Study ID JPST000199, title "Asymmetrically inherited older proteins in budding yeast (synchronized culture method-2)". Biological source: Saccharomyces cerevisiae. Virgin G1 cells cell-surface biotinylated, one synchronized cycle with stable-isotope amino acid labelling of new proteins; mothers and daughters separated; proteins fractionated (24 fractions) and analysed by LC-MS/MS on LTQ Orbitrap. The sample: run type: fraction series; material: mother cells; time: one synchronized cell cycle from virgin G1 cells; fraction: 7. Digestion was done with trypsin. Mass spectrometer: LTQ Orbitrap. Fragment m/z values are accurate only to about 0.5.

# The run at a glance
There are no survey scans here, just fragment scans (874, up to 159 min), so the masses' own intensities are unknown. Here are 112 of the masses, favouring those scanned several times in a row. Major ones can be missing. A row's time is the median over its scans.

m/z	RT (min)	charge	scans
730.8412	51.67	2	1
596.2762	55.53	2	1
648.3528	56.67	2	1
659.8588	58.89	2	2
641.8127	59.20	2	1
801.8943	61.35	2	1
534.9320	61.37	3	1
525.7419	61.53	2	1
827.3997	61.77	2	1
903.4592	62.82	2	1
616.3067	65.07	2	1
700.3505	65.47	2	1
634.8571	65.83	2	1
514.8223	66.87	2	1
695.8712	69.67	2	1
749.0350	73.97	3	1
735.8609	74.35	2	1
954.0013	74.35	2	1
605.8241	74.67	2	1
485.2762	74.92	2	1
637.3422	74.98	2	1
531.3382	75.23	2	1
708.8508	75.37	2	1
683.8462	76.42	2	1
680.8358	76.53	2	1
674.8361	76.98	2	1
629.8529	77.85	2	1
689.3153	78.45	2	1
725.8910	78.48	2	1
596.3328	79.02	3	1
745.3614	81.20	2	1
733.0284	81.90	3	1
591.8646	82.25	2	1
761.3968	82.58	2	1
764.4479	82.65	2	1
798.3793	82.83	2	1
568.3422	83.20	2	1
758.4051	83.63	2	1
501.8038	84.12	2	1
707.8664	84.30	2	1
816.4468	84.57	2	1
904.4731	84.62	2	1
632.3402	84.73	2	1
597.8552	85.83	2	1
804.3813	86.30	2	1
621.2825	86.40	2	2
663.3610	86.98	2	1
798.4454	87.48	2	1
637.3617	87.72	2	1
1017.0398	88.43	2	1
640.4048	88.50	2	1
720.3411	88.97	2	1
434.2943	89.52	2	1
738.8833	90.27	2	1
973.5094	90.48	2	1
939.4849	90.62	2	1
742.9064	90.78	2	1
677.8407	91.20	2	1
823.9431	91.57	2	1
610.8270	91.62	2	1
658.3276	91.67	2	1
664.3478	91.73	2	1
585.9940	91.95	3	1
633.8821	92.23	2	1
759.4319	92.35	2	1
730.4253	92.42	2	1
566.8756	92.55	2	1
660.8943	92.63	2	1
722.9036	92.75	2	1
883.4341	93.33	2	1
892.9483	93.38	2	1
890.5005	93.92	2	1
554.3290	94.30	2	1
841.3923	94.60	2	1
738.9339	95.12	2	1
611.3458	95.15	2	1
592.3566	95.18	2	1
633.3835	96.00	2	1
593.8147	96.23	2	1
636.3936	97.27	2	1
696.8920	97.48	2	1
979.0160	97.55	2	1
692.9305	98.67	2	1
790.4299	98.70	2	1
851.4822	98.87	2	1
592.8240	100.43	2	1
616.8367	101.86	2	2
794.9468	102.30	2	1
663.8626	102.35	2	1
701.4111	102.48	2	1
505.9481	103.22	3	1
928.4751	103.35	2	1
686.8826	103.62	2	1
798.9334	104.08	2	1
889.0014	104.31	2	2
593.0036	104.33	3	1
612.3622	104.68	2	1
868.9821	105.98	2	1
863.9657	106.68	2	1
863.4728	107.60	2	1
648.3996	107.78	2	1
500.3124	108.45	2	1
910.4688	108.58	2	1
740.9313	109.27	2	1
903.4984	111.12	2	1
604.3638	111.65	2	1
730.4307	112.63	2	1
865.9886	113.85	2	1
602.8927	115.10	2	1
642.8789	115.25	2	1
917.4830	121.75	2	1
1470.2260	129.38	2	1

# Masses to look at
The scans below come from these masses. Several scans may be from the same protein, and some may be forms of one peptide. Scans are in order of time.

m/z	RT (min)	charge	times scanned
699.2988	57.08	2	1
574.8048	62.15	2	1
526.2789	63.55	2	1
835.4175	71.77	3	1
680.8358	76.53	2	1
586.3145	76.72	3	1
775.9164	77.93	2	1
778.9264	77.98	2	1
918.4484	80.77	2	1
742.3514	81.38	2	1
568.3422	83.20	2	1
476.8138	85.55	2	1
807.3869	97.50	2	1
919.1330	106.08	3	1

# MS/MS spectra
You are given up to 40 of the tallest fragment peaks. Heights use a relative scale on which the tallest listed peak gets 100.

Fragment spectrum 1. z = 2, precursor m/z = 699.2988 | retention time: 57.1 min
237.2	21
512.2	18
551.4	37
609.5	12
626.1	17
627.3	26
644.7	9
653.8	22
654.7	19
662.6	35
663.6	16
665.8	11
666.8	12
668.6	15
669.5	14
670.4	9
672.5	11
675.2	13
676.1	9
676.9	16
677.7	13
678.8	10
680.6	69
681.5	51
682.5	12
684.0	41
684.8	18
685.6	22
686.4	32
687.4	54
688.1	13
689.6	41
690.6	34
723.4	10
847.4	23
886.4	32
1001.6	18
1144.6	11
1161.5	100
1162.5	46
Proposed peptide: HVC[Carbamidomethyl]DYGDYVNR, 99%
What each peak is:
237.2	21	b(2)+
512.2	18	b(4)+
551.4	37	y(4)+
609.5	12	?
626.1	17	?
627.3	26	?
644.7	9	?
653.8	22	?
654.7	19	?
662.6	35	?
663.6	16	?
665.8	11	?
666.8	12	?
668.6	15	?
669.5	14	?
670.4	9	?
672.5	11	?
675.2	13	b(5)+
676.1	9	?
676.9	16	?
677.7	13	?
678.8	10	?
680.6	69	?
681.5	51	?
682.5	12	?
684.0	41	?
684.8	18	?
685.6	22	?
686.4	32	?
687.4	54	?
688.1	13	?
689.6	41	?
690.6	34	?
723.4	10	y(6)+
847.4	23	b(7)+
886.4	32	y(7)+
1001.6	18	y(8)+
1144.6	11	?
1161.5	100	y(9)+
1162.5	46	y(9)+ isotope

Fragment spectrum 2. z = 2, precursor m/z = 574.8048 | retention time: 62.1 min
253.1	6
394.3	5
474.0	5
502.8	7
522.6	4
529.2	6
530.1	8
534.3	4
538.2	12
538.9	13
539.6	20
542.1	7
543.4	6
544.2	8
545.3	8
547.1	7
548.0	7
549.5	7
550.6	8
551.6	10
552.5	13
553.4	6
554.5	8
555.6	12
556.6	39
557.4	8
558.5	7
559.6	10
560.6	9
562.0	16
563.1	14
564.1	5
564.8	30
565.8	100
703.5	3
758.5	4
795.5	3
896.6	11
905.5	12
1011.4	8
Proposed peptide: not identified

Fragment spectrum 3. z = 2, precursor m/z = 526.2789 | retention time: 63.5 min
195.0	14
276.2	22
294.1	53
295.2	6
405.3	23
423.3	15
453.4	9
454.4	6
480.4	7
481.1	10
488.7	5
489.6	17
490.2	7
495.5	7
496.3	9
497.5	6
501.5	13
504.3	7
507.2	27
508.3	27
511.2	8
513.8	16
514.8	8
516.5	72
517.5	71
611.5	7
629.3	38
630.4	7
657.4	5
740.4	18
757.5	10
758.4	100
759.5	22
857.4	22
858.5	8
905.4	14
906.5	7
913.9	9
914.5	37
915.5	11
Proposed peptide: HGVTLDEFK[Label:13C(6)], 99%
What each peak is:
195.0	14	b(2)+
276.2	22	b(3)-H2O+
294.1	53	b(3)+
295.2	6	?
405.3	23	?
423.3	15	?
453.4	9	?
454.4	6	?
480.4	7	?
481.1	10	?
488.7	5	?
489.6	17	?
490.2	7	b(5)-H2O+
495.5	7	?
496.3	9	?
497.5	6	?
501.5	13	?
504.3	7	?
507.2	27	?
508.3	27	b(5)+
511.2	8	?
513.8	16	?
514.8	8	?
516.5	72	?
517.5	71	?
611.5	7	?
629.3	38	?
630.4	7	?
657.4	5	y(5)+
740.4	18	y(6)-H2O+
757.5	10	?
758.4	100	y(6)+
759.5	22	y(6)+ isotope
857.4	22	y(7)+
858.5	8	y(7)+ isotope
905.4	14	?
906.5	7	?
913.9	9	?
914.5	37	y(8)+
915.5	11	y(8)+ isotope

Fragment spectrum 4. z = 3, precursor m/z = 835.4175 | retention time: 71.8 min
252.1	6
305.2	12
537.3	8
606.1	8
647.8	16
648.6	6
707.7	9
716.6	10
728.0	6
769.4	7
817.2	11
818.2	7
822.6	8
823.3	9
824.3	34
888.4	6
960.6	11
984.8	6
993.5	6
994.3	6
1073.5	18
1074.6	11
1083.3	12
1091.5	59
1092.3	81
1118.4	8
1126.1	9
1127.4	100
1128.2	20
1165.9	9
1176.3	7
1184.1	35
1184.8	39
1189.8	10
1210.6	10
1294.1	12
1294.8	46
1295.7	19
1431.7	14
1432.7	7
Proposed peptide: HNAPVNEVVIHPNQGELISC[Carbamidomethyl]DR[Label:13C(6)], 90%
What each peak is:
252.1	6	b(2)+
305.2	12	b(3)-H2O+
537.3	8	b(10)++
606.1	8	b(11)++
647.8	16	y(11)++
648.6	6	?
707.7	9	y(12)-H2O++ or y(12)-NH3++
716.6	10	y(12)++
728.0	6	y(19)+++
769.4	7	y(6)+
817.2	11	?
818.2	7	?
822.6	8	y(14)++
823.3	9	?
824.3	34	?
888.4	6	?
960.6	11	b(9)+
984.8	6	?
993.5	6	y(17)++
994.3	6	?
1073.5	18	b(10)+
1074.6	11	b(10)+ isotope
1083.3	12	y(9)+ or y(19)-NH3++
1091.5	59	y(19)++
1092.3	81	?
1118.4	8	y(20)-H2O++ or y(20)-NH3++
1126.1	9	?
1127.4	100	y(20)++
1128.2	20	?
1165.9	9	?
1176.3	7	?
1184.1	35	y(21)++
1184.8	39	?
1189.8	10	?
1210.6	10	b(11)+
1294.1	12	?
1294.8	46	y(11)+
1295.7	19	y(11)+ isotope
1431.7	14	y(12)+
1432.7	7	y(12)+ isotope

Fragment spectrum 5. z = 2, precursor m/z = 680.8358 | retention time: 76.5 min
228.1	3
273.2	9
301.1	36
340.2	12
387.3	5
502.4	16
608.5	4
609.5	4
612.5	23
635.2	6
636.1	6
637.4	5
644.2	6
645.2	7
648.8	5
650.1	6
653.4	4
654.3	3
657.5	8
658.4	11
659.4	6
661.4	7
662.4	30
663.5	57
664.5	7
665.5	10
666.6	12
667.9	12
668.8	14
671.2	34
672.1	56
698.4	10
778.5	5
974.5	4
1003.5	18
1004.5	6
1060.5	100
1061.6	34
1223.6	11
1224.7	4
Proposed peptide: HYGPQDFEVLR, 99%
What each peak is:
228.1	3	?
273.2	9	a(2)+
301.1	36	b(2)+
340.2	12	b(3)-H2O+
387.3	5	y(3)+
502.4	16	y(8)++
608.5	4	?
609.5	4	?
612.5	23	y(10)++
635.2	6	?
636.1	6	?
637.4	5	?
644.2	6	?
645.2	7	?
648.8	5	?
650.1	6	?
653.4	4	?
654.3	3	?
657.5	8	?
658.4	11	?
659.4	6	?
661.4	7	?
662.4	30	?
663.5	57	y(5)+
664.5	7	y(5)+ isotope
665.5	10	?
666.6	12	?
667.9	12	?
668.8	14	?
671.2	34	?
672.1	56	p-H2O++
698.4	10	b(6)+
778.5	5	y(6)+
974.5	4	b(8)+
1003.5	18	y(8)+
1004.5	6	y(8)+ isotope
1060.5	100	y(9)+
1061.6	34	y(9)+ isotope
1223.6	11	y(10)+
1224.7	4	y(10)+ isotope

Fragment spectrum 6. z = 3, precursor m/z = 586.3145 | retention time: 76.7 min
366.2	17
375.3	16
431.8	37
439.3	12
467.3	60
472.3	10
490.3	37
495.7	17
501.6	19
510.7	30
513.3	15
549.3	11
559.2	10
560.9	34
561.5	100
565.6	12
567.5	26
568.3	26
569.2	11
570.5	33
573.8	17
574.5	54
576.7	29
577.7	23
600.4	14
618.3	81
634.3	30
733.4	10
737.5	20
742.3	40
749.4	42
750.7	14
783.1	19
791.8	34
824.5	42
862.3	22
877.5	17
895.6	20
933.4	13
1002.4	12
Proposed peptide: HVNEPTAIASLQDTVR[Label:13C(6)], 85%
What each peak is:
366.2	17	?
375.3	16	b(7)++
431.8	37	b(8)++
439.3	12	?
467.3	60	b(9)++
472.3	10	?
490.3	37	?
495.7	17	?
501.6	19	?
510.7	30	b(10)++
513.3	15	?
549.3	11	a(5)+
559.2	10	?
560.9	34	?
561.5	100	?
565.6	12	?
567.5	26	b(11)++
568.3	26	?
569.2	11	?
570.5	33	?
573.8	17	?
574.5	54	?
576.7	29	?
577.7	23	?
600.4	14	?
618.3	81	?
634.3	30	?
733.4	10	?
737.5	20	y(6)+
742.3	40	?
749.4	42	b(7)+
750.7	14	?
783.1	19	?
791.8	34	?
824.5	42	y(7)+
862.3	22	b(8)+
877.5	17	?
895.6	20	y(8)+
933.4	13	b(9)+
1002.4	12	?

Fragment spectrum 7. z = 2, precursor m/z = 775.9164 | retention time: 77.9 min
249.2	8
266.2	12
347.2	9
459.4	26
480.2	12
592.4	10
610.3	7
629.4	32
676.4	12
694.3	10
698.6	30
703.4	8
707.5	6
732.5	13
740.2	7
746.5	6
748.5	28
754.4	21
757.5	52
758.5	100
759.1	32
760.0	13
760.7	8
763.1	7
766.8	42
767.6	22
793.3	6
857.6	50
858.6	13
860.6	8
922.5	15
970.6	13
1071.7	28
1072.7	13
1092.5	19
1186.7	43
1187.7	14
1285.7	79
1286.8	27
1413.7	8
Proposed peptide: HQVDTIVEGIGLNR, 99%
What each peak is:
249.2	8	b(2)-NH3+
266.2	12	b(2)+
347.2	9	b(3)-H2O+
459.4	26	y(4)+
480.2	12	b(4)+
592.4	10	?
610.3	7	?
629.4	32	y(6)+
676.4	12	b(6)-H2O+
694.3	10	b(6)+
698.6	30	y(13)-H2O++
703.4	8	?
707.5	6	y(13)++
732.5	13	?
740.2	7	?
746.5	6	?
748.5	28	?
754.4	21	?
757.5	52	?
758.5	100	y(7)+
759.1	32	?
760.0	13	?
760.7	8	?
763.1	7	?
766.8	42	p-H2O++
767.6	22	?
793.3	6	b(7)+
857.6	50	y(8)+
858.6	13	y(8)+ isotope
860.6	8	?
922.5	15	b(8)+
970.6	13	y(9)+
1071.7	28	y(10)+
1072.7	13	y(10)+ isotope
1092.5	19	b(10)+
1186.7	43	y(11)+
1187.7	14	y(11)+ isotope
1285.7	79	y(12)+
1286.8	27	y(12)+ isotope
1413.7	8	y(13)+

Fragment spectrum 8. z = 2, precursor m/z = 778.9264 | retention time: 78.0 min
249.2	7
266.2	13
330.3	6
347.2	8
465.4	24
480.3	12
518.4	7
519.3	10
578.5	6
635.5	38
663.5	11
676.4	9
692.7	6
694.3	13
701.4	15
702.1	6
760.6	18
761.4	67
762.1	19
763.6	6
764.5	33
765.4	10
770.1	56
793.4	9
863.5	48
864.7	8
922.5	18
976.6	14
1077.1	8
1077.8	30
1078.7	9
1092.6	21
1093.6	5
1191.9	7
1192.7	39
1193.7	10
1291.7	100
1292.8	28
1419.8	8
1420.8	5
Against scan 7, the neutral mass is about 6.02 Da heavier. Recurring here: that scan's b(2)+, b(4)+, b(6)+, b(7)+, b(8)+ and b(10)+. Moved by the same mass: that scan's y(4)+ to 465.4, y(6)+ to 635.5, y(7)+ to 764.5, y(8)+ to 863.5, y(9)+ to 976.6.
Proposed peptide: HQVDTIVEGIGLNR[Label:13C(6)], 99%
What each peak is:
249.2	7	b(2)-NH3+
266.2	13	b(2)+
330.3	6	?
347.2	8	b(3)-H2O+
465.4	24	y(4)+
480.3	12	b(4)+
518.4	7	?
519.3	10	?
578.5	6	y(5)+
635.5	38	y(6)+
663.5	11	?
676.4	9	b(6)-H2O+
692.7	6	?
694.3	13	b(6)+
701.4	15	y(13)-H2O++
702.1	6	?
760.6	18	?
761.4	67	?
762.1	19	?
763.6	6	?
764.5	33	y(7)+
765.4	10	y(7)+ isotope
770.1	56	p-H2O++
793.4	9	b(7)+
863.5	48	y(8)+
864.7	8	y(8)+ isotope
922.5	18	b(8)+
976.6	14	y(9)+
1077.1	8	?
1077.8	30	y(10)+
1078.7	9	y(10)+ isotope
1092.6	21	b(10)+
1093.6	5	b(10)+ isotope
1191.9	7	?
1192.7	39	y(11)+
1193.7	10	y(11)+ isotope
1291.7	100	y(12)+
1292.8	28	y(12)+ isotope
1419.8	8	y(13)+
1420.8	5	y(13)+ isotope

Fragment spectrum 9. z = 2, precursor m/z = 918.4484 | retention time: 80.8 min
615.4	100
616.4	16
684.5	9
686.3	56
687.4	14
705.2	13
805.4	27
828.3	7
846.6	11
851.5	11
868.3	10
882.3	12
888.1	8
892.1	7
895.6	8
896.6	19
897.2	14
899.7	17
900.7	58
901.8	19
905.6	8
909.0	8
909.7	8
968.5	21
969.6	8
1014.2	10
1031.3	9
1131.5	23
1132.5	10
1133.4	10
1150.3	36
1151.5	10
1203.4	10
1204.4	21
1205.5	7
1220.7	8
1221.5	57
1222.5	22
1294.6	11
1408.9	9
Proposed peptide: DPNTNYYYLAPSGVQK[Label:13C(6)], 80%
What each peak is:
615.4	100	?
616.4	16	?
684.5	9	?
686.3	56	?
687.4	14	?
705.2	13	b(6)+
805.4	27	y(8)+
828.3	7	?
846.6	11	?
851.5	11	?
868.3	10	b(7)+
882.3	12	?
888.1	8	?
892.1	7	?
895.6	8	?
896.6	19	?
897.2	14	?
899.7	17	?
900.7	58	?
901.8	19	?
905.6	8	?
909.0	8	?
909.7	8	p-H2O++
968.5	21	y(9)+
969.6	8	y(9)+ isotope
1014.2	10	?
1031.3	9	b(8)+
1131.5	23	y(10)+
1132.5	10	y(10)+ isotope
1133.4	10	?
1150.3	36	?
1151.5	10	?
1203.4	10	?
1204.4	21	?
1205.5	7	?
1220.7	8	?
1221.5	57	?
1222.5	22	?
1294.6	11	y(11)+
1408.9	9	?

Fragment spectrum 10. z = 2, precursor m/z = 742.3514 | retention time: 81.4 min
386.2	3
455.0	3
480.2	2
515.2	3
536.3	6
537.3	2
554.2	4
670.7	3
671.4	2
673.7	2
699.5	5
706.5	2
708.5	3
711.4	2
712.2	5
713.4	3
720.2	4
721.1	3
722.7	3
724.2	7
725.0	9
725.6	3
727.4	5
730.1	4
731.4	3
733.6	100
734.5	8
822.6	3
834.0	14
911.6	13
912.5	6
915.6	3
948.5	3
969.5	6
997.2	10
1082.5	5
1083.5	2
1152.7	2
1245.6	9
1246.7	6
Proposed peptide: HTYLFNGDFVDR, 99%
What each peak is:
386.2	3	?
455.0	3	?
480.2	2	?
515.2	3	b(4)+
536.3	6	y(4)+
537.3	2	y(4)+ isotope
554.2	4	?
670.7	3	?
671.4	2	?
673.7	2	?
699.5	5	?
706.5	2	?
708.5	3	y(6)+
711.4	2	?
712.2	5	?
713.4	3	?
720.2	4	?
721.1	3	?
722.7	3	?
724.2	7	?
725.0	9	?
725.6	3	?
727.4	5	?
730.1	4	?
731.4	3	?
733.6	100	p-H2O++
734.5	8	?
822.6	3	?
834.0	14	?
911.6	13	?
912.5	6	?
915.6	3	?
948.5	3	b(8)+
969.5	6	y(8)+
997.2	10	?
1082.5	5	y(9)+
1083.5	2	y(9)+ isotope
1152.7	2	?
1245.6	9	y(10)+
1246.7	6	y(10)+ isotope

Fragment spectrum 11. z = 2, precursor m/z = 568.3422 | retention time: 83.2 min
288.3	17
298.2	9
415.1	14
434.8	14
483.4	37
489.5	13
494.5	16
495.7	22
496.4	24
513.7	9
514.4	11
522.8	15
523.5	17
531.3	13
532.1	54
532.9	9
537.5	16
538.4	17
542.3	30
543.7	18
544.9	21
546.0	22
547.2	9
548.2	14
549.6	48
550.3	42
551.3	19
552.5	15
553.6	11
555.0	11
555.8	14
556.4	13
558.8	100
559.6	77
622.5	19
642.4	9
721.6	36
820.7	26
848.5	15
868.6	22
Proposed peptide: DTVVVQSLIR[Label:13C(6)], 75%
What each peak is:
288.3	17	a(3)+
298.2	9	b(3)-H2O+
415.1	14	b(4)+
434.8	14	?
483.4	37	?
489.5	13	?
494.5	16	y(4)+
495.7	22	?
496.4	24	b(5)-H2O+
513.7	9	?
514.4	11	b(5)+
522.8	15	?
523.5	17	?
531.3	13	?
532.1	54	?
532.9	9	?
537.5	16	?
538.4	17	?
542.3	30	?
543.7	18	?
544.9	21	?
546.0	22	?
547.2	9	?
548.2	14	?
549.6	48	?
550.3	42	?
551.3	19	?
552.5	15	?
553.6	11	?
555.0	11	?
555.8	14	?
556.4	13	?
558.8	100	?
559.6	77	?
622.5	19	y(5)+
642.4	9	b(6)+
721.6	36	y(6)+
820.7	26	y(7)+
848.5	15	?
868.6	22	?

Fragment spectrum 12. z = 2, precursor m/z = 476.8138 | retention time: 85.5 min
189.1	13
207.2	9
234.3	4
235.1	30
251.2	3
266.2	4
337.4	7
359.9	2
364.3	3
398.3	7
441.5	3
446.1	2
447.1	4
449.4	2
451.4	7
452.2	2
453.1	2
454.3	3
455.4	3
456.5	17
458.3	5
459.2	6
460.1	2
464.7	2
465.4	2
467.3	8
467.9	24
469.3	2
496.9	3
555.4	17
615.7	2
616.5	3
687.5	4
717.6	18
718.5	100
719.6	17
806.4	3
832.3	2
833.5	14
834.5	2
Proposed peptide: none found

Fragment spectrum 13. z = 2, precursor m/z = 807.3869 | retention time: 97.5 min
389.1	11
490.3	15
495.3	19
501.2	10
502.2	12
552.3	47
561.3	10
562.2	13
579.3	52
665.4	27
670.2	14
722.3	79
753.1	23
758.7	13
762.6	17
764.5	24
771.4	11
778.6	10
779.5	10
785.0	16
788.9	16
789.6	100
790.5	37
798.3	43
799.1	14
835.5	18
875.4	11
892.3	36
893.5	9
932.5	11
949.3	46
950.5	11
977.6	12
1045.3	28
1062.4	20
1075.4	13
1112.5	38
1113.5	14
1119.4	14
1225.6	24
Proposed peptide: DC[Carbamidomethyl]ILYNLGLGC[Carbamidomethyl]TSK, 99%
What each peak is:
389.1	11	b(3)+
490.3	15	?
495.3	19	y(4)+
501.2	10	?
502.2	12	b(4)+
552.3	47	y(5)+
561.3	10	?
562.2	13	?
579.3	52	?
665.4	27	y(6)+ or b(5)+
670.2	14	?
722.3	79	y(7)+
753.1	23	?
758.7	13	?
762.6	17	?
764.5	24	?
771.4	11	?
778.6	10	?
779.5	10	b(6)+
785.0	16	?
788.9	16	?
789.6	100	?
790.5	37	?
798.3	43	p-H2O++
799.1	14	?
835.5	18	y(8)+
875.4	11	b(7)-NH3+
892.3	36	b(7)+
893.5	9	?
932.5	11	b(8)-NH3+ or y(9)-NH3+
949.3	46	y(9)+
950.5	11	y(9)+ isotope
977.6	12	?
1045.3	28	b(9)-NH3+
1062.4	20	b(9)+
1075.4	13	?
1112.5	38	y(10)+
1113.5	14	y(10)+ isotope
1119.4	14	b(10)+
1225.6	24	y(11)+

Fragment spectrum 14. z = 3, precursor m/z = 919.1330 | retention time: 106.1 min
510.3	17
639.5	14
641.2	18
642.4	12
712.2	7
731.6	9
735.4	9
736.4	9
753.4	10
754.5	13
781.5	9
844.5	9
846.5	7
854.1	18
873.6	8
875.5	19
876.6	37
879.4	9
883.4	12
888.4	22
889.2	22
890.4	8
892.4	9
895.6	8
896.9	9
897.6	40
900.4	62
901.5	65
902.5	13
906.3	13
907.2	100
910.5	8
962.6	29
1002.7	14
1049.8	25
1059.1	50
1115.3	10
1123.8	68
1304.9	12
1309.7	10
Proposed peptide: HFQNQVDFVC[Carbamidomethyl]VSGSTSPIIEPLFK[Label:13C(6)], 90%
What each peak is:
510.3	17	y(4)+
639.5	14	y(5)+
641.2	18	?
642.4	12	?
712.2	7	?
731.6	9	b(12)++
735.4	9	?
736.4	9	b(6)-H2O+
753.4	10	?
754.5	13	b(6)+
781.5	9	?
844.5	9	?
846.5	7	?
854.1	18	b(15)++
873.6	8	?
875.5	19	?
876.6	37	?
879.4	9	?
883.4	12	?
888.4	22	?
889.2	22	?
890.4	8	?
892.4	9	?
895.6	8	?
896.9	9	?
897.6	40	b(16)++
900.4	62	?
901.5	65	?
902.5	13	?
906.3	13	?
907.2	100	?
910.5	8	?
962.6	29	y(8)+
1002.7	14	b(18)++
1049.8	25	y(9)+
1059.1	50	b(19)++
1115.3	10	?
1123.8	68	b(20)++
1304.9	12	?
1309.7	10	y(23)++

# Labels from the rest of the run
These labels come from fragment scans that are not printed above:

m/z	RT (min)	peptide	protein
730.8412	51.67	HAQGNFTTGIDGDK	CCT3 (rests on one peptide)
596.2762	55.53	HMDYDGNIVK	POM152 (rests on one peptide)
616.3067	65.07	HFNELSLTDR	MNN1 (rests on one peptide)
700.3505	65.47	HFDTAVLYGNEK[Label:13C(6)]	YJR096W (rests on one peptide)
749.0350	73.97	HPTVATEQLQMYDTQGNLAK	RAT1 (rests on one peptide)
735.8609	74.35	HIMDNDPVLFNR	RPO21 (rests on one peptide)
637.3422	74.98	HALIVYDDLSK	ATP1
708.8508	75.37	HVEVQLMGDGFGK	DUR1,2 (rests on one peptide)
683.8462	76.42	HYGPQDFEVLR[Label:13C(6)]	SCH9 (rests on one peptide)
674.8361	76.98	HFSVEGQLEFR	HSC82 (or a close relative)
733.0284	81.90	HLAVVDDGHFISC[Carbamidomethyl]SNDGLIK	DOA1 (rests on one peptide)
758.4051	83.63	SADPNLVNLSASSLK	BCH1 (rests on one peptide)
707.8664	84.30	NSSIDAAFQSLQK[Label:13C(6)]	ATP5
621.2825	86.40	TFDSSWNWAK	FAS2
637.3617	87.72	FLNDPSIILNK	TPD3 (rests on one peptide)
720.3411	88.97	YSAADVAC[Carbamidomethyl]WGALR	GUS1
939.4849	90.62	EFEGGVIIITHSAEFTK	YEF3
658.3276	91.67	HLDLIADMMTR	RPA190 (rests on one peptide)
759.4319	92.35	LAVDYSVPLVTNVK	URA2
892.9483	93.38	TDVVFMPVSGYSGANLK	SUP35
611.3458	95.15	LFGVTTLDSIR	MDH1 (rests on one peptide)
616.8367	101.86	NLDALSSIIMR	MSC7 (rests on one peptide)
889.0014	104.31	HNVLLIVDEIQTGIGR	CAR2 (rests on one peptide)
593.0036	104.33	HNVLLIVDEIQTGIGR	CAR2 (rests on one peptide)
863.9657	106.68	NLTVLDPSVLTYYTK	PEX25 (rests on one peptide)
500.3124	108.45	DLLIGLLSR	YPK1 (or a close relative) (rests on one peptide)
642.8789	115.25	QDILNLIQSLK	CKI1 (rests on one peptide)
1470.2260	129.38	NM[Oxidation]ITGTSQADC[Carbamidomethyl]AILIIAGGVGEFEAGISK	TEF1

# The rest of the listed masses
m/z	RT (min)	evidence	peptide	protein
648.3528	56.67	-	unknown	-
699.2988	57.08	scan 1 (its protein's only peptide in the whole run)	HVC[Carbamidomethyl]DYGDYVNR	TRM13 (rests on one peptide)
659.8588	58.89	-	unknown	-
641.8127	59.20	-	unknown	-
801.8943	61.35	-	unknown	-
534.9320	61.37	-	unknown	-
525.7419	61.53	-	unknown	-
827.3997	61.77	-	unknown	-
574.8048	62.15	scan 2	unknown	-
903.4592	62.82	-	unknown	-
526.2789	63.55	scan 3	HGVTLDEFK[Label:13C(6)]	NTH1
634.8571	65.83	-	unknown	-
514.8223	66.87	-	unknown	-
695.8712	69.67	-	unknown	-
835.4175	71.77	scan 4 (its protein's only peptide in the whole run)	HNAPVNEVVIHPNQGELISC[Carbamidomethyl]DR[Label:13C(6)]	LST8 (rests on one peptide)
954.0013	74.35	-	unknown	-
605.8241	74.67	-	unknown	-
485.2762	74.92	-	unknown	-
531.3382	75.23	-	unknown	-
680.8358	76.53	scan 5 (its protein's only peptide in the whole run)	HYGPQDFEVLR	SCH9 (rests on one peptide)
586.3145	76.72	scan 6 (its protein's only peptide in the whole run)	HVNEPTAIASLQDTVR[Label:13C(6)]	GLT1 (rests on one peptide)
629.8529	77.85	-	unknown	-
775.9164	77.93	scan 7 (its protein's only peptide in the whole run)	HQVDTIVEGIGLNR	MCY1 (rests on one peptide)
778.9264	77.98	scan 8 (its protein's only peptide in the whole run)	HQVDTIVEGIGLNR[Label:13C(6)]	MCY1 (rests on one peptide)
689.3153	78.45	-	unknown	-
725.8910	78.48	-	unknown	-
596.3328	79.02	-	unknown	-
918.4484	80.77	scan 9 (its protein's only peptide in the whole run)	DPNTNYYYLAPSGVQK[Label:13C(6)] (uncertain)	MDE1, if the peptide is right (rests on one peptide)
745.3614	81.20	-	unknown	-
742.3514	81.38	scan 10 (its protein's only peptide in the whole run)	HTYLFNGDFVDR	PPT1 (rests on one peptide)
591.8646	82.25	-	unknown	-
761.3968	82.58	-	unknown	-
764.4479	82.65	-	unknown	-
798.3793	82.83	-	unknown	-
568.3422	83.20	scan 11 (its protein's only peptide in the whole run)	DTVVVQSLIR[Label:13C(6)] (uncertain)	MYO2, if the peptide is right (rests on one peptide)
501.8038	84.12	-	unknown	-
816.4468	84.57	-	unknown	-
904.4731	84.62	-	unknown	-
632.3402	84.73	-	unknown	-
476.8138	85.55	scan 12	unknown	-
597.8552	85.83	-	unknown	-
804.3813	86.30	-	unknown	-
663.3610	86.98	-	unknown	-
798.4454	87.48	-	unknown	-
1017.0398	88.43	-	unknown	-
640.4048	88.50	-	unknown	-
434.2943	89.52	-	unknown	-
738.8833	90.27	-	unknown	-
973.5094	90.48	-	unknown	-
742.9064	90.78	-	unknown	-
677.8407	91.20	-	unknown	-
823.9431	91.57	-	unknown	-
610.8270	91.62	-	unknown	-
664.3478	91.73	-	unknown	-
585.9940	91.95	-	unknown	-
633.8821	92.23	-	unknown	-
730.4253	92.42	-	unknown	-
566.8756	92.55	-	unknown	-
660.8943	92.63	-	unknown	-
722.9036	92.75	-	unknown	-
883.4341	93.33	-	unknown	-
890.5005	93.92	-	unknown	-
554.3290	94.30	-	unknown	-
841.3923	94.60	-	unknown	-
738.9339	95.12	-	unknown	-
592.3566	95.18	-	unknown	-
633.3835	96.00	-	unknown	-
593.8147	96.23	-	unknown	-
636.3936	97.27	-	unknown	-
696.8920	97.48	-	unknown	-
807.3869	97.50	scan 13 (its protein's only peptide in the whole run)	DC[Carbamidomethyl]ILYNLGLGC[Carbamidomethyl]TSK	FOX2 (rests on one peptide)
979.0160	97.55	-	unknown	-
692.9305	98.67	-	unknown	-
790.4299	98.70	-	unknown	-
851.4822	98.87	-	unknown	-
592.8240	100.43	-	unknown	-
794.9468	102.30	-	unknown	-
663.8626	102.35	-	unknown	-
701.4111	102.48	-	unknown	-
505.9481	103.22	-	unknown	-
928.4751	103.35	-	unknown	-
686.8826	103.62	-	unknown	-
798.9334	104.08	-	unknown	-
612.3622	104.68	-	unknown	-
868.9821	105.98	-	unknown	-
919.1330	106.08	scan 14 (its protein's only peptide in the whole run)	HFQNQVDFVC[Carbamidomethyl]VSGSTSPIIEPLFK[Label:13C(6)]	TPS3 (rests on one peptide)
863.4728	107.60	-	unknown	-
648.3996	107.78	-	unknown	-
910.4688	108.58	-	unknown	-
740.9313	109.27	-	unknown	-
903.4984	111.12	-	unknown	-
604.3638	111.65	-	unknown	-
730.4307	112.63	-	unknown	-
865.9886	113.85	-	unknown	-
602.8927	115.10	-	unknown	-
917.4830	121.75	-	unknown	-